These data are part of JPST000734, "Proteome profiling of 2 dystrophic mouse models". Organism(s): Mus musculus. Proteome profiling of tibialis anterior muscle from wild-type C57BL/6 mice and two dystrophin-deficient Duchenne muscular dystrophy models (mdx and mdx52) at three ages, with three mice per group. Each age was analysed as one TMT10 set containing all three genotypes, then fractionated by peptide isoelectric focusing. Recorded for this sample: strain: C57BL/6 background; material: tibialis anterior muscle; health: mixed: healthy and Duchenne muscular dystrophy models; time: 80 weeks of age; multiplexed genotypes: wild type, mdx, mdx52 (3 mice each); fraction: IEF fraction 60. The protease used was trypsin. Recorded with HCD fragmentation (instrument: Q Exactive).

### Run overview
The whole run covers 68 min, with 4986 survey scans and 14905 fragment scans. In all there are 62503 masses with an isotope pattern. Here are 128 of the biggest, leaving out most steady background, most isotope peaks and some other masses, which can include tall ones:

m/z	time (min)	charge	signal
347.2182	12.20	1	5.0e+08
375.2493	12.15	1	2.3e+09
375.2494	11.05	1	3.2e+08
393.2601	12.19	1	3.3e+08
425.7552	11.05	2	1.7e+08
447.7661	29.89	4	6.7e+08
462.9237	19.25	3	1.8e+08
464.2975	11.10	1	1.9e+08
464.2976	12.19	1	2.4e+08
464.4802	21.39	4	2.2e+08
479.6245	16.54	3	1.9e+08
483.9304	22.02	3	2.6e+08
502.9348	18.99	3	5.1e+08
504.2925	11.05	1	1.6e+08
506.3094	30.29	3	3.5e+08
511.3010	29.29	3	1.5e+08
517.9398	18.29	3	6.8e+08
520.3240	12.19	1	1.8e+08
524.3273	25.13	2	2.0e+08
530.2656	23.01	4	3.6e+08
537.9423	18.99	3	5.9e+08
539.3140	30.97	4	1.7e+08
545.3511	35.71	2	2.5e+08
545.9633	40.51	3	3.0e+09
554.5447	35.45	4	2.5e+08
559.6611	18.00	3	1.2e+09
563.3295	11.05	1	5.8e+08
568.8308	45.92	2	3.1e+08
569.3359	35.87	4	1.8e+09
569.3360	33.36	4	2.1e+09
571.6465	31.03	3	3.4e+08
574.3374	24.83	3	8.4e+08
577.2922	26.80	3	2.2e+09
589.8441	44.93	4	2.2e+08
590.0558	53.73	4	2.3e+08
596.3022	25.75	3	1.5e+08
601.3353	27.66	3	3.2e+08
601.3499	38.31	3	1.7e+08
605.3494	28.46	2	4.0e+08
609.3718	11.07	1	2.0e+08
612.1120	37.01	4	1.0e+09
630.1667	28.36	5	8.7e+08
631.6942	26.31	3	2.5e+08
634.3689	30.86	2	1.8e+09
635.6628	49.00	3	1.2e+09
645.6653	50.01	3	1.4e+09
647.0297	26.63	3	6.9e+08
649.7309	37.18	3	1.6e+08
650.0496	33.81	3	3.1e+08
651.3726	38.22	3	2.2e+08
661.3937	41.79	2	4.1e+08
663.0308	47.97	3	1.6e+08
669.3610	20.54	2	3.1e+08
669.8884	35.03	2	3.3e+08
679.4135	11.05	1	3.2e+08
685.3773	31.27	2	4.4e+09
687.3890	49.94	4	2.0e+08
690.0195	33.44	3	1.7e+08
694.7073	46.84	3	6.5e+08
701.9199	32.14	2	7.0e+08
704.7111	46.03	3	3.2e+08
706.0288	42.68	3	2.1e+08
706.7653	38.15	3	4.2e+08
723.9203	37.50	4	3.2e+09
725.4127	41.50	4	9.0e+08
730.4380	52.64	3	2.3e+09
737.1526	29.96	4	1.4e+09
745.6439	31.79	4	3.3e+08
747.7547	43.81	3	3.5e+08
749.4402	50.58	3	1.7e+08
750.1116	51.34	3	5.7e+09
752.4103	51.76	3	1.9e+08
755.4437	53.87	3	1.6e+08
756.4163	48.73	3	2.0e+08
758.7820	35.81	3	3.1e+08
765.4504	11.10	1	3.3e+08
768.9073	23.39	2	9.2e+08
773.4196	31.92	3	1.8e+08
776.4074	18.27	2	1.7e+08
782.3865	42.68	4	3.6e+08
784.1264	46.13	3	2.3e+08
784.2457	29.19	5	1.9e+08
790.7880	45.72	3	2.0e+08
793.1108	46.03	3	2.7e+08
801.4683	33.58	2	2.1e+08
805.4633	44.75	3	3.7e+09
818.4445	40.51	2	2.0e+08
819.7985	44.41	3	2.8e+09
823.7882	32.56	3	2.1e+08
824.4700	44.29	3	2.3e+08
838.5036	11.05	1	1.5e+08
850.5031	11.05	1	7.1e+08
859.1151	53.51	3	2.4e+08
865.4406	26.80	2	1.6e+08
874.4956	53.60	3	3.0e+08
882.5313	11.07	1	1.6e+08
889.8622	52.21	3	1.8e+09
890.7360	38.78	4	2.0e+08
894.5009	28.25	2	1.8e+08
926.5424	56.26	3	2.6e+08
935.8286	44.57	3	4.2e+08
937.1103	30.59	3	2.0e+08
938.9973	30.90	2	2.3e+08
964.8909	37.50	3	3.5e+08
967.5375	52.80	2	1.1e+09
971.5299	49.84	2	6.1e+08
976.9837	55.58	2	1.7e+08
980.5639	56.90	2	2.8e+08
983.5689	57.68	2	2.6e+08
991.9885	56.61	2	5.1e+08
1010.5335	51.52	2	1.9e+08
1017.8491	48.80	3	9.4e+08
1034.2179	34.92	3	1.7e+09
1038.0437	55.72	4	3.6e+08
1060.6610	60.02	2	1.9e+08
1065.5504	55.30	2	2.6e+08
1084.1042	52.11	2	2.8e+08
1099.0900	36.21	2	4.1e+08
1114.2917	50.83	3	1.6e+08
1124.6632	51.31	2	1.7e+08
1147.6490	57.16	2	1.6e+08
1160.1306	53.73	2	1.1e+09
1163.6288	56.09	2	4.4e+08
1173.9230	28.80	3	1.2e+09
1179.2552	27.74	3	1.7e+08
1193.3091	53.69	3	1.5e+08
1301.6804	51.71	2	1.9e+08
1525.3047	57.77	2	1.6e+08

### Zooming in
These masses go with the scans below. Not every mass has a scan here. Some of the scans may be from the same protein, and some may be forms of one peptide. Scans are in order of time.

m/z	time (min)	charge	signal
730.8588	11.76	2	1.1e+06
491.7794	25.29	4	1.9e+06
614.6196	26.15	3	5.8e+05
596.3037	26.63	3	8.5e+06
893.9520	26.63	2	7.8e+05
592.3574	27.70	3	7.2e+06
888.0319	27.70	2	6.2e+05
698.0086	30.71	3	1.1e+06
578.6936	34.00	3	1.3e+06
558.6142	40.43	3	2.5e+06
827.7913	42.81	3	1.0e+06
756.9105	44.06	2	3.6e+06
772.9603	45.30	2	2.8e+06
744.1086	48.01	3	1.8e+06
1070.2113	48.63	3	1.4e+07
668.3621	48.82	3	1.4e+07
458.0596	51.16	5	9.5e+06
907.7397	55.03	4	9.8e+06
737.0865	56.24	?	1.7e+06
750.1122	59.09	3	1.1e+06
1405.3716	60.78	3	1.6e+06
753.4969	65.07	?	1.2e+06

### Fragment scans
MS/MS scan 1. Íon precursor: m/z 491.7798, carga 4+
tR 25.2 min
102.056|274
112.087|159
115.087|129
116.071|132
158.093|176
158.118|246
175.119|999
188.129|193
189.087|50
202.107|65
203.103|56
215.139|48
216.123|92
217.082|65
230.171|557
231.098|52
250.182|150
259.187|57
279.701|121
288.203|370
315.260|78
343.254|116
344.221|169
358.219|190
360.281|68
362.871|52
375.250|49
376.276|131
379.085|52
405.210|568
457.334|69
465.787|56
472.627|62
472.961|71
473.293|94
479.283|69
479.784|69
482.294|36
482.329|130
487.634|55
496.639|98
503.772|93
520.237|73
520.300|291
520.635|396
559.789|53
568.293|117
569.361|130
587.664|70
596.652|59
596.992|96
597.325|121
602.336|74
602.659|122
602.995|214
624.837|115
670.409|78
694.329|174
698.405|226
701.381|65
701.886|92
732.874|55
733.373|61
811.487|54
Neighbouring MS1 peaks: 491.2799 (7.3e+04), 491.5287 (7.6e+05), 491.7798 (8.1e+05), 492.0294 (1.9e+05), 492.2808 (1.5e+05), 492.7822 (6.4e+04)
Best candidate: (tmt)-LRSELEEK(tmt)DTER picked at isotope +1 - firm, 99%
From: Cytospin-A (Specc1l, Q2KN98)
Fragment ions: 102.056 = E immonium; 112.087 = R-NH3 immonium; 158.093 = y1-NH3; 175.119 = y1; 189.087 = int SE-CO; 203.103 = int TE-CO; 217.082 = int SE; 230.171 = intact tag; 231.098 = int TE; 250.182 = b2++; 315.260 = a1; 343.254 = b1; 358.219 = b4++; 405.210 = y3; 473.293 = int K(tmt)D; 479.283 = b6++; 479.784 = b6++ isotope; 482.329 = b2-NH3; 503.772 = y6++; 520.237 = y4; 520.300 = b9+++; 520.635 = b9+++ isotope; 568.293 = y7++; 569.361 = b3-NH3; 596.992 = b11+++; 597.325 = b11+++ isotope; 602.336 = int EK(tmt)D; 624.837 = y8++; 698.405 = b4-NH3; 732.874 = y10++; 733.373 = y10++ isotope; 811.487 = b5-NH3

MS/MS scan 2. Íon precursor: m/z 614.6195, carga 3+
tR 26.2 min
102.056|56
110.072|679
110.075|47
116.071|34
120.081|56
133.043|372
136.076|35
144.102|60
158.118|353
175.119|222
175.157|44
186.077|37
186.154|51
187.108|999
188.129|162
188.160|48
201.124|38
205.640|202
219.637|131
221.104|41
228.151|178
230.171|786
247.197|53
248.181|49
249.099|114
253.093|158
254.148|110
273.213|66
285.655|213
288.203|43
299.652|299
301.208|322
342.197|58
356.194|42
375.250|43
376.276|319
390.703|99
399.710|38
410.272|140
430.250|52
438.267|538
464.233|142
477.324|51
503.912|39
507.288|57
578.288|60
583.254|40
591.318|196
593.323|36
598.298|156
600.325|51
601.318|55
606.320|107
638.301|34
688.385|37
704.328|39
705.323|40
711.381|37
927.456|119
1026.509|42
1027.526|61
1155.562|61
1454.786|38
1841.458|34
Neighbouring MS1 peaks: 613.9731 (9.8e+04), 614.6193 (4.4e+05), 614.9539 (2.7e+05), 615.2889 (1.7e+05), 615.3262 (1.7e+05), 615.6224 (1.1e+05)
Best candidate: (tmt)-AHC(cam)LSEVEHDTM(ox)PA - firm, 98%
From: Albumin (Alb, P07724)
Fragment ions: 102.056 = E immonium; 110.072 = H immonium; 133.043 = C(cam) immonium; 187.108 = y2; 201.124 = int LS; 219.637 = b2++; 230.171 = intact tag; 253.093 = int HD; 273.213 = a1; 299.652 = b3++; 301.208 = b1; 356.194 = b4++; 390.703 = b5-H2O++; 399.710 = b5++; 410.272 = a2; 438.267 = b2; 464.233 = b6++; 578.288 = b8++; 598.298 = b3; 704.328 = b10++; 711.381 = b4; 927.456 = b6; 1155.562 = b8

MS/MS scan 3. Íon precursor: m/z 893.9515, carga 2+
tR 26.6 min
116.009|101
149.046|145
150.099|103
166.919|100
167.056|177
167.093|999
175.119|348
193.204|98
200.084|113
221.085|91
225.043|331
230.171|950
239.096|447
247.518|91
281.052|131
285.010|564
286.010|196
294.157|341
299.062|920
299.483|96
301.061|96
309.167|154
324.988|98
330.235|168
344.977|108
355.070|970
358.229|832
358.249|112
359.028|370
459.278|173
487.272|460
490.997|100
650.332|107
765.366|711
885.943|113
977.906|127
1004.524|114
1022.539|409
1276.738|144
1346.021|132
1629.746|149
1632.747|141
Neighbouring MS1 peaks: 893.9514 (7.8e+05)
Best candidate: (tmt)-QEYDEM(ox)VAEAK(tmt) - good, 90%
From: TBC1 domain family member 12 (Tbc1d12, Q6A039)
Fragment ions: 230.171 = intact tag; 330.235 = a1; 358.229 = b1; 459.278 = a2; 487.272 = b2; 650.332 = b3; 765.366 = b4; 1004.524 = y7-H2O; 1022.539 = y7

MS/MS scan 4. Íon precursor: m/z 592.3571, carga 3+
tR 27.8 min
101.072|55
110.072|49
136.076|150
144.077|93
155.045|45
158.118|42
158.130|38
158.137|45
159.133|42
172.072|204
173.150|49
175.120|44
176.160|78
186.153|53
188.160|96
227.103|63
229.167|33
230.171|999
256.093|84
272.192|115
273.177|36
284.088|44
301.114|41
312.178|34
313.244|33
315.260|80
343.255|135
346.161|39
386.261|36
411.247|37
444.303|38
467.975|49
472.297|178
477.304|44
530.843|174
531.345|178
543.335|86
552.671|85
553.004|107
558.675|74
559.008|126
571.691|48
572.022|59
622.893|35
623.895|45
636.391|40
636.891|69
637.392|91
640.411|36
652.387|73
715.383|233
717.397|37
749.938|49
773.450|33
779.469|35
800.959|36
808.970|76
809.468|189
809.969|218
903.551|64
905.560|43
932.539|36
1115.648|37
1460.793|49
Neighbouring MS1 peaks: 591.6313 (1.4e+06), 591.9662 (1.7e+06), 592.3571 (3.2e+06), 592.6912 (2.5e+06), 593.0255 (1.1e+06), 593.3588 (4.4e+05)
Best candidate: (tmt)-LEAGDK(tmt)K(tmt)PET - firm, 98%
From: NADH dehydrogenase [ubiquinone] iron-sulfur protein 3, mitochondrial (Ndufs3, Q9DCT2)
Fragment ions: 230.171 = intact tag; 315.260 = a1; 343.255 = b1; 346.161 = y3; 444.303 = a2; 472.297 = b2; 530.843 = y5++; 531.345 = y5++ isotope; 543.335 = b3; 652.387 = y8++; 715.383 = b5

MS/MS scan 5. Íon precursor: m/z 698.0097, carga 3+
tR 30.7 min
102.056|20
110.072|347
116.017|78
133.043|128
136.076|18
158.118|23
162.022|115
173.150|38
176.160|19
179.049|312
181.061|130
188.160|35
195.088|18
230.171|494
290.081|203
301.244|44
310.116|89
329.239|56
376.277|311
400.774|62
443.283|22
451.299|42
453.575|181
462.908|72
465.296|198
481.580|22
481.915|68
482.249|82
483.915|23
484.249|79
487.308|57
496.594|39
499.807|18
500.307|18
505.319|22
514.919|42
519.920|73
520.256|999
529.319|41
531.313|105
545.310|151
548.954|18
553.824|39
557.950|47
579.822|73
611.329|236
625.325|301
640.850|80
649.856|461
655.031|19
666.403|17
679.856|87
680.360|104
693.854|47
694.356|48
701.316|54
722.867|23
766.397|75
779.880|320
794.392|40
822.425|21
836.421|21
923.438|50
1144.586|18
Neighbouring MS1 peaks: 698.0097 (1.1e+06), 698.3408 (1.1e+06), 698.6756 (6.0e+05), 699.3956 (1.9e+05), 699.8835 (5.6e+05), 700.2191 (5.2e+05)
Best candidate: (tmt)-VNK(tmt)EC(cam)C(cam)HGDLLEC(cam) - firm, 99%
From: Albumin (Alb, P07724)
Fragment ions: 102.056 = E immonium; 110.072 = H immonium; 133.043 = C(cam) immonium; 179.049 = y1; 230.171 = intact tag; 290.081 = y2-H2O; 301.244 = a1; 310.116 = int HGD; 329.239 = b1; 400.774 = b3++; 443.283 = b2; 465.296 = b4++; 545.310 = b5++; 625.325 = b6++; 693.854 = b7++; 694.356 = b7++ isotope; 779.880 = b9++; 836.421 = b10++

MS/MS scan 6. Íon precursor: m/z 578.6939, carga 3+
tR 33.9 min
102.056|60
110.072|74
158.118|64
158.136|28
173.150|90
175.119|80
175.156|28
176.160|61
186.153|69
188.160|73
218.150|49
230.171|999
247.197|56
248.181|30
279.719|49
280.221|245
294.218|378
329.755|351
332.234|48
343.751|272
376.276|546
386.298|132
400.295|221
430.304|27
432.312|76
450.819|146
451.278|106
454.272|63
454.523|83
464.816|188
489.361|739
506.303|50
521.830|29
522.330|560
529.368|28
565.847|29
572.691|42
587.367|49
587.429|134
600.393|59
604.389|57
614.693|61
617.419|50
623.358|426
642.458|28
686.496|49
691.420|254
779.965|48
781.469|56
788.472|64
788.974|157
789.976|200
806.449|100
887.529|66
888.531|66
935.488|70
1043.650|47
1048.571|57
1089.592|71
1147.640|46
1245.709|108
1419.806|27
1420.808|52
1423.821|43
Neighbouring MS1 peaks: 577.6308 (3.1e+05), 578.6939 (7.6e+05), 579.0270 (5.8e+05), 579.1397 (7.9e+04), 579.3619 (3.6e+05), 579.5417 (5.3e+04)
Best candidate: (tmt)-K(tmt)VLEDSDLK(tmt) - firm, 99%
From: Endoplasmic reticulum chaperone BiP (Hspa5, P20029)
Fragment ions: 102.056 = E immonium; 230.171 = intact tag; 294.218 = b1++; 343.751 = b2++; 376.276 = y1; 400.295 = b3++; 464.816 = b4++; 489.361 = y2; 522.330 = b5++; 565.847 = b6++; 572.691 = prec-H2O+++; 587.367 = y3-NH3; 587.429 = b1; 604.389 = y3; 623.358 = b7++; 686.496 = b2; 691.420 = y4; 806.449 = y5; 935.488 = y6; 1043.650 = b5; 1048.571 = y7; 1147.640 = y8; 1245.709 = b7

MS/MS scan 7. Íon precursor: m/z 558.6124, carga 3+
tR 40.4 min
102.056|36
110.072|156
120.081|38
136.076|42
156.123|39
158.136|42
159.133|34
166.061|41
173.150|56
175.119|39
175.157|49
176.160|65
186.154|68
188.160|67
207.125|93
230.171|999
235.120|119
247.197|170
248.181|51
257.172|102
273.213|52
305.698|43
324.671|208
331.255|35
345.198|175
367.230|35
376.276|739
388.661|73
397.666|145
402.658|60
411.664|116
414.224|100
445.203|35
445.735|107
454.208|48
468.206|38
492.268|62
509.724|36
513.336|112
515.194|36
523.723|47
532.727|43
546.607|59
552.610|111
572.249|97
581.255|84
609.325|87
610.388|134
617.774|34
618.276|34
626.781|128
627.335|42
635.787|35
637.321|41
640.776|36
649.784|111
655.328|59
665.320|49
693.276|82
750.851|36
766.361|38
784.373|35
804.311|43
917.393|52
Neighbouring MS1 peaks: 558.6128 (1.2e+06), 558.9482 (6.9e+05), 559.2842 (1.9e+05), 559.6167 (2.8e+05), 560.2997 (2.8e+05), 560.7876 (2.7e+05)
Best candidate: no peptide assigned

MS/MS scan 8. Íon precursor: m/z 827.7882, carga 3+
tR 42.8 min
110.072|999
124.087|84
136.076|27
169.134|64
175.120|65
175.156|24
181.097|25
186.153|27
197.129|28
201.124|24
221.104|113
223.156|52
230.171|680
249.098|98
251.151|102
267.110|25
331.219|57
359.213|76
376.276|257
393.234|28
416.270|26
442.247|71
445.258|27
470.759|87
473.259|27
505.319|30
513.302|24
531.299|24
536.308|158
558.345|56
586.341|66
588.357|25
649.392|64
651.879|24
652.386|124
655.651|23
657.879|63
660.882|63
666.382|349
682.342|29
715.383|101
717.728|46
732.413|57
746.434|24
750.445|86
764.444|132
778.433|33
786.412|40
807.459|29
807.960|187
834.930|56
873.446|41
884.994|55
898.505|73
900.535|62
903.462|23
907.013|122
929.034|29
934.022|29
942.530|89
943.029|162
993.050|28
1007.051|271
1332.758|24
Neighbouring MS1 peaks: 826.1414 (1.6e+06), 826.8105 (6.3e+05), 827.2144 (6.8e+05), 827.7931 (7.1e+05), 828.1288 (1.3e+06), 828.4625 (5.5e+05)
Best candidate: (tmt)-EGGLEASTK(tmt)PVSPTAEHLSL - good, 90%
From: PGC-1 and ERR-induced regulator in muscle protein 1 (Perm1, Q149B8)
Fragment ions: 110.072 = H immonium; 169.134 = int PV-CO; 197.129 = int PV; 201.124 = y2-H2O; 223.156 = int HL-CO; 230.171 = intact tag; 249.098 = int EH-H2O; 251.151 = int HL; 267.110 = int EH; 331.219 = a1; 359.213 = b1; 445.258 = a3; 473.259 = b3; 558.345 = a4; 586.341 = b4; 666.382 = b9++; 715.383 = b5; 764.444 = b11++; 786.412 = b6; 807.960 = b12++; 873.446 = b7; 898.505 = b14-NH3++; 907.013 = b14++; 934.022 = b15-NH3++; 942.530 = b15++; 943.029 = b15++ isotope; 1007.051 = b16++

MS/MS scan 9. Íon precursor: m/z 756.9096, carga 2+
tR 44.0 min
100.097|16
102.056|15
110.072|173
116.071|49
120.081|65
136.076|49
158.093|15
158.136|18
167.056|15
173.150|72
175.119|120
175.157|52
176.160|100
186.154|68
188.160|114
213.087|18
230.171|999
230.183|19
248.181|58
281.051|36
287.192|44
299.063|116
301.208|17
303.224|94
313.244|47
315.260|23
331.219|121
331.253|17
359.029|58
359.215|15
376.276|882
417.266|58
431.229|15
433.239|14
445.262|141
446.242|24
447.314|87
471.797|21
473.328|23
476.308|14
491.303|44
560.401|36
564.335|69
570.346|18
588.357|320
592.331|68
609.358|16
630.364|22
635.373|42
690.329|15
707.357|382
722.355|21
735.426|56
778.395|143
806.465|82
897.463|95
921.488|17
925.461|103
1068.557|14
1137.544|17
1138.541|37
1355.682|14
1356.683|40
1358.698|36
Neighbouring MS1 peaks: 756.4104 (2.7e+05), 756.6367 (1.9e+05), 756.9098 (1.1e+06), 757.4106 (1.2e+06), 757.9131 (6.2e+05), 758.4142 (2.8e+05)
Best candidate: (tmt)-TNFDAFPDK(tmt) - firm, 99%
From: Glycogen phosphorylase, muscle form (Pygm, Q9WUB3)
Fragment ions: 120.081 = F immonium; 213.087 = int PD; 230.171 = intact tag; 303.224 = a1; 331.219 = b1; 359.215 = y4-H2O++; 376.276 = y1; 417.266 = a2; 445.262 = b2; 491.303 = y2; 564.335 = a3; 570.346 = y3-H2O; 588.357 = y3; 592.331 = b3; 690.329 = b4-NH3; 707.357 = b4; 735.426 = y4; 778.395 = b5; 806.465 = y5; 897.463 = a6; 921.488 = y6; 925.461 = b6; 1068.557 = y7; 1137.544 = b8

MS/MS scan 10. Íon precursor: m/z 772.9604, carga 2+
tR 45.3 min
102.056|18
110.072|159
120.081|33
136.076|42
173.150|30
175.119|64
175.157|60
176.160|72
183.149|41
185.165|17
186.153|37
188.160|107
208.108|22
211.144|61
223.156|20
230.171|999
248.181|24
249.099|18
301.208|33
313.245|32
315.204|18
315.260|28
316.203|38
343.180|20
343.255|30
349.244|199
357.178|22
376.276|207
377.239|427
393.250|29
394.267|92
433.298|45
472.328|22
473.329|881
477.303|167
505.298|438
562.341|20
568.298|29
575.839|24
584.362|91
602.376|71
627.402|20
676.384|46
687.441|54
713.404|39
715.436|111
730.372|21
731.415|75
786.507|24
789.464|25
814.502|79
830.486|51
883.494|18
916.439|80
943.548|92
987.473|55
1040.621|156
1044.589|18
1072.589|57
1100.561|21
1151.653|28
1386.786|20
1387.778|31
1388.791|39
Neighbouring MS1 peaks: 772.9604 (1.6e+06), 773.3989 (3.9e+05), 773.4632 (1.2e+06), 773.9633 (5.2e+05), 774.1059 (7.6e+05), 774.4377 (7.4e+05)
Best candidate: (tmt)-FQPLVEEPK(tmt) - firm, 99%
From: Albumin (Alb, P07724)
Fragment ions: 102.056 = E immonium; 120.081 = F immonium; 183.149 = int PL-CO; 211.144 = int PL; 230.171 = intact tag; 349.244 = a1; 376.276 = y1; 377.239 = b1; 473.329 = y2; 477.303 = a2; 505.298 = b2; 568.298 = int PLVEE; 575.839 = y8-H2O++; 584.362 = y3-H2O; 602.376 = y3; 687.441 = a4; 713.404 = y4-H2O; 715.436 = b4; 731.415 = y4; 786.507 = a5; 814.502 = b5; 830.486 = y5; 943.548 = b6; 1040.621 = y7; 1044.589 = a7; 1072.589 = b7; 1151.653 = y8-NH3

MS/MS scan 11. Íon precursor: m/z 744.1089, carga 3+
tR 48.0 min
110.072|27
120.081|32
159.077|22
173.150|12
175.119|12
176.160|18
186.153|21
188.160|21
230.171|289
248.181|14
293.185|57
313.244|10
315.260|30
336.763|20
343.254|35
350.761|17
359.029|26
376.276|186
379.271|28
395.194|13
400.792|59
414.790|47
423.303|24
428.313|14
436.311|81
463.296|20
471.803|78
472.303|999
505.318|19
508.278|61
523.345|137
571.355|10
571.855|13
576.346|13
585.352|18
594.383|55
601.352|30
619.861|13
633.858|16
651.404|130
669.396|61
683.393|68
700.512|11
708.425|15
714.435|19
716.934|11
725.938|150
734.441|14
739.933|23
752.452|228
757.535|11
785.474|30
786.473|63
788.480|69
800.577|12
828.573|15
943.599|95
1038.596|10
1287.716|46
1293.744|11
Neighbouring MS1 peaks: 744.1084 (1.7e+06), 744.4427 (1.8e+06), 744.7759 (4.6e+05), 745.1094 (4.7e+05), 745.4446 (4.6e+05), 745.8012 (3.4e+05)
Best candidate: (tmt)-LK(tmt)GADPED(-h2o)VITGAFK(tmt) - fair, 75%; (tmt)-LK(tmt)GADPE(-h2o)DVITGAFK(tmt) - speculative, 15%
The doubt is over which residue is modified.
From: Myosin regulatory light chain 11 (Myl11, P97457)
Fragment ions (first sequence): 120.081 = F immonium; 159.077 = int TG; 230.171 = intact tag; 315.260 = a1; 343.254 = b1; 350.761 = b2++; 376.276 = y1; 379.271 = b3++; 414.790 = b4++; 463.296 = b5-H2O++; 472.303 = b5++; 523.345 = y2; 576.346 = b7-H2O++; 585.352 = b7++; 594.383 = y3; 601.352 = int K(tmt)GAD; 633.858 = b8++; 651.404 = y4; 683.393 = b9++; 700.512 = b2; 734.441 = y5-H2O; 739.933 = b10++; 752.452 = y5; 757.535 = b3; 800.577 = a4; 828.573 = b4; 943.599 = b5; 1287.716 = y10

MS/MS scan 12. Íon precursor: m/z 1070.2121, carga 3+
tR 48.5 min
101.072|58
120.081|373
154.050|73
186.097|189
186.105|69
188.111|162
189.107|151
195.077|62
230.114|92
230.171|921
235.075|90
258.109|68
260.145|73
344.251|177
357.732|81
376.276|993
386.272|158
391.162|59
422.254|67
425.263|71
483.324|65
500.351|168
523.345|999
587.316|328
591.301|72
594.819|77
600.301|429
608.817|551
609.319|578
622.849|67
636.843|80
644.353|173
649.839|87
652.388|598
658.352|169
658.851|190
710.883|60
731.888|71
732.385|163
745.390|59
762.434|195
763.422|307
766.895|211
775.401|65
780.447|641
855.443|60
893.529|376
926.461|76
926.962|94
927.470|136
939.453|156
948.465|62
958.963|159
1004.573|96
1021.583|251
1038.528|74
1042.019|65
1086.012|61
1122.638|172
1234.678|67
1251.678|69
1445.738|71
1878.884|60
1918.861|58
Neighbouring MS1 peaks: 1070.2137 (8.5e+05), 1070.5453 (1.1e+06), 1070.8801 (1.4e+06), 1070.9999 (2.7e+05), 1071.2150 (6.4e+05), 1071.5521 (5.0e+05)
Best candidate: (tmt)-RR(cit)AGAEGSSNVFSM(ox)FDQTQIQEFK(tmt) - good, 95%
From: Myosin regulatory light chain 11 (Myl11, P97457)
Fragment ions: 101.072 = Q immonium; 120.081 = F immonium; 230.114 = int QT; 230.171 = intact tag; 235.075 = int SM(ox); 258.109 = int QE; 376.276 = y1; 386.272 = b1; 391.162 = int FDQ; 523.345 = y2; 600.301 = b10-NH3++; 608.817 = b10++; 609.319 = b10++ isotope; 649.839 = b11-NH3++; 652.388 = y3; 658.352 = b11++; 658.851 = b11++ isotope; 731.888 = b12++; 762.434 = y4-H2O; 763.422 = y4-NH3; 766.895 = b13-NH3++; 775.401 = b13++; 780.447 = y4; 893.529 = y5; 1004.573 = y6-NH3; 1021.583 = y6; 1086.012 = b18-NH3++; 1122.638 = y7; 1445.738 = b12-NH3

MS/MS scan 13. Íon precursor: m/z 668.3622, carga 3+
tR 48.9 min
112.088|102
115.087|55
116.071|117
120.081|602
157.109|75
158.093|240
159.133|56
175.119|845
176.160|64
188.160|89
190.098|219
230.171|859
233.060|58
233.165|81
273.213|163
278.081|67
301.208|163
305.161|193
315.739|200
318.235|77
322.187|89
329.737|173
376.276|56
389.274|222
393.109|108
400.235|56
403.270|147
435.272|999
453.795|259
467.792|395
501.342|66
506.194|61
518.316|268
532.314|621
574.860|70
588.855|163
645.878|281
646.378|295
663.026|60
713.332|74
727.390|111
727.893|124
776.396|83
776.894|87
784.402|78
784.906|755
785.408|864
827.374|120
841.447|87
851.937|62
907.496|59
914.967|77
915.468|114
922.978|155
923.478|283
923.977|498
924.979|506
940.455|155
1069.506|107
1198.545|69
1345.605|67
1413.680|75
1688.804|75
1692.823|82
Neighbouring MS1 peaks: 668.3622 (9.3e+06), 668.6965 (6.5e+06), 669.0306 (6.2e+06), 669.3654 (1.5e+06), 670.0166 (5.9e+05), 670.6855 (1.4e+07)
Best candidate: (tmt)-AK(tmt)FEELNM(diox)DLFR - good, 90%
From: Endoplasmic reticulum chaperone BiP (Hspa5, P20029)
Fragment ions: 112.088 = R-NH3 immonium; 120.081 = F immonium; 157.109 = y1-H2O; 158.093 = y1-NH3; 175.119 = y1; 230.171 = intact tag; 273.213 = a1; 278.081 = int NM(diox); 301.208 = b1; 305.161 = y2-NH3; 322.187 = y2; 329.737 = b2++; 393.109 = int NM(diox)D; 403.270 = b3++; 435.272 = y3; 467.792 = b4++; 506.194 = int LNM(diox)D; 532.314 = b5++; 588.855 = b6++; 645.878 = b7++; 646.378 = b7++ isotope; 713.332 = y5; 727.390 = b8++; 727.893 = b8++ isotope; 776.396 = b9-NH3++; 776.894 = b9-NH3++ isotope; 784.906 = b9++; 785.408 = b9++ isotope; 827.374 = y6; 841.447 = b10++; 851.937 = y11++; 940.455 = y7; 1069.506 = y8; 1198.545 = y9; 1345.605 = y10

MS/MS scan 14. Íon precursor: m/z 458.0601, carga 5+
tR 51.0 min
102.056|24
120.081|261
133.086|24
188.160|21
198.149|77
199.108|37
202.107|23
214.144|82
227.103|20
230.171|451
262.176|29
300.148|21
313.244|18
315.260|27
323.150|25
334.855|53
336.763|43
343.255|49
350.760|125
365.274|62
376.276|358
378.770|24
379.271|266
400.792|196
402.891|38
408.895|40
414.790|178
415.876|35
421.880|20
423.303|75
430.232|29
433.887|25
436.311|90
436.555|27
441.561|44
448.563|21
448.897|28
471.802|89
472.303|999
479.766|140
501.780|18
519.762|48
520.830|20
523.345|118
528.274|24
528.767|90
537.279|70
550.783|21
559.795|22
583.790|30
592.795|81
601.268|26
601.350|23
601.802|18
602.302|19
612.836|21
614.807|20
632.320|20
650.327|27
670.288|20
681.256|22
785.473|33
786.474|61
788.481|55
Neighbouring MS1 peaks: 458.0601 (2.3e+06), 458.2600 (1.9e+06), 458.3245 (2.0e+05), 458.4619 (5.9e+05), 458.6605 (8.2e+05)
Best candidate: no confident match

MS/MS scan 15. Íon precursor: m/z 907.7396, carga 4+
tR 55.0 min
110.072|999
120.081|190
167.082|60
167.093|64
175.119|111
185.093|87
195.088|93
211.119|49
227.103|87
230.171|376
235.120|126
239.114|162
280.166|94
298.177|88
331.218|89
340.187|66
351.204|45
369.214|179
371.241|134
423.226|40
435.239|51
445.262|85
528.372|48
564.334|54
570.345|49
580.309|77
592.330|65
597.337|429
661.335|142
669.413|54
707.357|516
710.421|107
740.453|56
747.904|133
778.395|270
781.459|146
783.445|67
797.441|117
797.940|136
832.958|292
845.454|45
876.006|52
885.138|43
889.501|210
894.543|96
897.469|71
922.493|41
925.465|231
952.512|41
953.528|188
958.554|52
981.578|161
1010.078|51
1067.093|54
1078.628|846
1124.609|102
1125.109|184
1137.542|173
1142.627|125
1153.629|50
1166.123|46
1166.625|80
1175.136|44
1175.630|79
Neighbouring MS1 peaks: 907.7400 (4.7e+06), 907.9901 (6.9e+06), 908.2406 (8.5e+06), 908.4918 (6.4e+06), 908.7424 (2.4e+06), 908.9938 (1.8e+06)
Relative to scan 9, this peptide measures about 2115.12 Da heavier. The peaks in common include that scan's b1, b2, b3, b4, b5, b6 and b8.
Best candidate: (tmt)-TNFDAFPDK(tmt)VAIQLNDTHPSLAIPELM(ox)R - firm, 99%
From: Glycogen phosphorylase, muscle form (Pygm, Q9WUB3)
Fragment ions: 110.072 = H immonium; 120.081 = F immonium; 167.082 = int PS-H2O; 175.119 = y1; 185.093 = int PS; 211.119 = int TH-CO; 227.103 = int PE; 230.171 = intact tag; 235.120 = int HP; 239.114 = int TH; 280.166 = int PSL-H2O; 298.177 = int PSL; 331.218 = b1; 340.187 = int IPE; 369.214 = int PSLA; 371.241 = y3-CH4SO; 435.239 = y3; 445.262 = b2; 528.372 = int K(tmt)VA; 564.334 = a3; 570.345 = int PDK(tmt); 592.330 = b3; 597.337 = y5-CH4SO; 661.335 = y5; 669.413 = int PDK(tmt)V; 707.357 = b4; 710.421 = y6-CH4SO; 740.453 = int PDK(tmt)VA; 747.904 = b9++; 778.395 = b5; 781.459 = y7-CH4SO; 797.441 = b10++; 797.940 = b10++ isotope; 832.958 = b11++; 845.454 = y7; 889.501 = b12++; 894.543 = y8-CH4SO; 897.469 = a6; 925.465 = b6; 953.528 = b13++; 981.578 = y9-CH4SO; 1010.078 = b14++; 1067.093 = b15++; 1078.628 = y10-CH4SO; 1124.609 = b16++; 1125.109 = b16++ isotope; 1137.542 = b8; 1142.627 = y10; 1166.123 = b17-H2O++; 1166.625 = b17-NH3++; 1175.136 = b17++; 1175.630 = b17++ isotope

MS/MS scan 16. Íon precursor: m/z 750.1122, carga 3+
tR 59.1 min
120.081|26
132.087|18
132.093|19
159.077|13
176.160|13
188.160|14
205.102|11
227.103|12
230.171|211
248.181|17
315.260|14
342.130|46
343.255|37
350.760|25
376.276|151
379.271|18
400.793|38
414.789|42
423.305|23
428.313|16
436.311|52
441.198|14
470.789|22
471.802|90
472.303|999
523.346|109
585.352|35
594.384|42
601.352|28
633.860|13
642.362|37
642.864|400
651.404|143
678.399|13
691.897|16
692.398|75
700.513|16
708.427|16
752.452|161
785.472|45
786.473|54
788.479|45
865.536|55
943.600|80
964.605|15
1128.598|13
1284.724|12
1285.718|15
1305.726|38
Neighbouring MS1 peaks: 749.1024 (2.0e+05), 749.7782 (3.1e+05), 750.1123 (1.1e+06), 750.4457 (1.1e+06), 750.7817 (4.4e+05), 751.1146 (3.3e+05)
Best candidate: (tmt)-LK(tmt)GADPEDVITGAFK(tmt) - firm, 99%
From: Myosin regulatory light chain 11 (Myl11, P97457)
Fragment ions: 120.081 = F immonium; 159.077 = int TG; 227.103 = int PE; 230.171 = intact tag; 315.260 = a1; 342.130 = int DPE; 343.255 = b1; 350.760 = b2++; 376.276 = y1; 379.271 = b3++; 414.789 = b4++; 441.198 = int PEDV; 472.303 = b5++; 523.346 = y2; 585.352 = b7++; 594.384 = y3; 601.352 = int K(tmt)GAD; 633.860 = b8-H2O++; 642.864 = b8++; 651.404 = y4; 692.398 = b9++; 700.513 = b2; 752.452 = y5; 865.536 = y6; 943.600 = b5; 964.605 = y7; 1284.724 = b8; 1285.718 = b8 isotope; 1305.726 = y10

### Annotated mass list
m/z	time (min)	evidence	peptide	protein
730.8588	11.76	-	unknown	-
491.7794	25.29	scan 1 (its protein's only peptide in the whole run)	(tmt)-LRSELEEK(tmt)DTER picked at isotope +1	Specc1l (rests on one peptide)
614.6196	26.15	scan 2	(tmt)-AHC(cam)LSEVEHDTM(ox)PA	Alb
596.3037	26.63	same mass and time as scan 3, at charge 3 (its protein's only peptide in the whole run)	(tmt)-QEYDEM(ox)VAEAK(tmt)	Tbc1d12 (rests on one peptide)
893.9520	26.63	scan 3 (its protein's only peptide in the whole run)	(tmt)-QEYDEM(ox)VAEAK(tmt)	Tbc1d12 (rests on one peptide)
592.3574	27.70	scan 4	(tmt)-LEAGDK(tmt)K(tmt)PET	Ndufs3
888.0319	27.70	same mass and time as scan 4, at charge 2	(tmt)-LEAGDK(tmt)K(tmt)PET	Ndufs3
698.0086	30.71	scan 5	(tmt)-VNK(tmt)EC(cam)C(cam)HGDLLEC(cam)	Alb
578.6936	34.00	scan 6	(tmt)-K(tmt)VLEDSDLK(tmt)	Hspa5
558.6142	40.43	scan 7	unknown	-
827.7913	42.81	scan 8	(tmt)-EGGLEASTK(tmt)PVSPTAEHLSL	Perm1
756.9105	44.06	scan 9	(tmt)-TNFDAFPDK(tmt)	Pygm
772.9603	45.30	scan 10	(tmt)-FQPLVEEPK(tmt)	Alb
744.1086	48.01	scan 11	(tmt)-LK(tmt)GADPED(-h2o)VITGAFK(tmt) (site uncertain)	Myl11
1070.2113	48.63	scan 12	(tmt)-RR(cit)AGAEGSSNVFSM(ox)FDQTQIQEFK(tmt)	Myl11
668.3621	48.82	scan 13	(tmt)-AK(tmt)FEELNM(diox)DLFR	Hspa5
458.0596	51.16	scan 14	unknown	-
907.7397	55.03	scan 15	(tmt)-TNFDAFPDK(tmt)VAIQLNDTHPSLAIPELM(ox)R	Pygm
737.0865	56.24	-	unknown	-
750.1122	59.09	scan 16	(tmt)-LK(tmt)GADPEDVITGAFK(tmt)	Myl11
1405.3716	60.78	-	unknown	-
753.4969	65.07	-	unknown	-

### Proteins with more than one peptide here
- Scans 2, 5 and 10: 3 peptides of Albumin (Alb, P07724). These scans cover residues 265-277, 311-324 and 401-409 of its 608 residues.
- Scans 6 and 13: 2 peptides of Endoplasmic reticulum chaperone BiP (Hspa5, P20029). These scans cover residues 326-337 and 345-353 of its 655 residues.
- Scans 9 and 15: 2 peptides of Glycogen phosphorylase, muscle form (Pygm, Q9WUB3). These scans cover residues 325-352 of its 842 residues.
- Scans 11, 12 and 16: 2 peptides of Myosin regulatory light chain 11 (Myl11, P97457). These scans cover residues 8-31 and 91-105 of its 169 residues.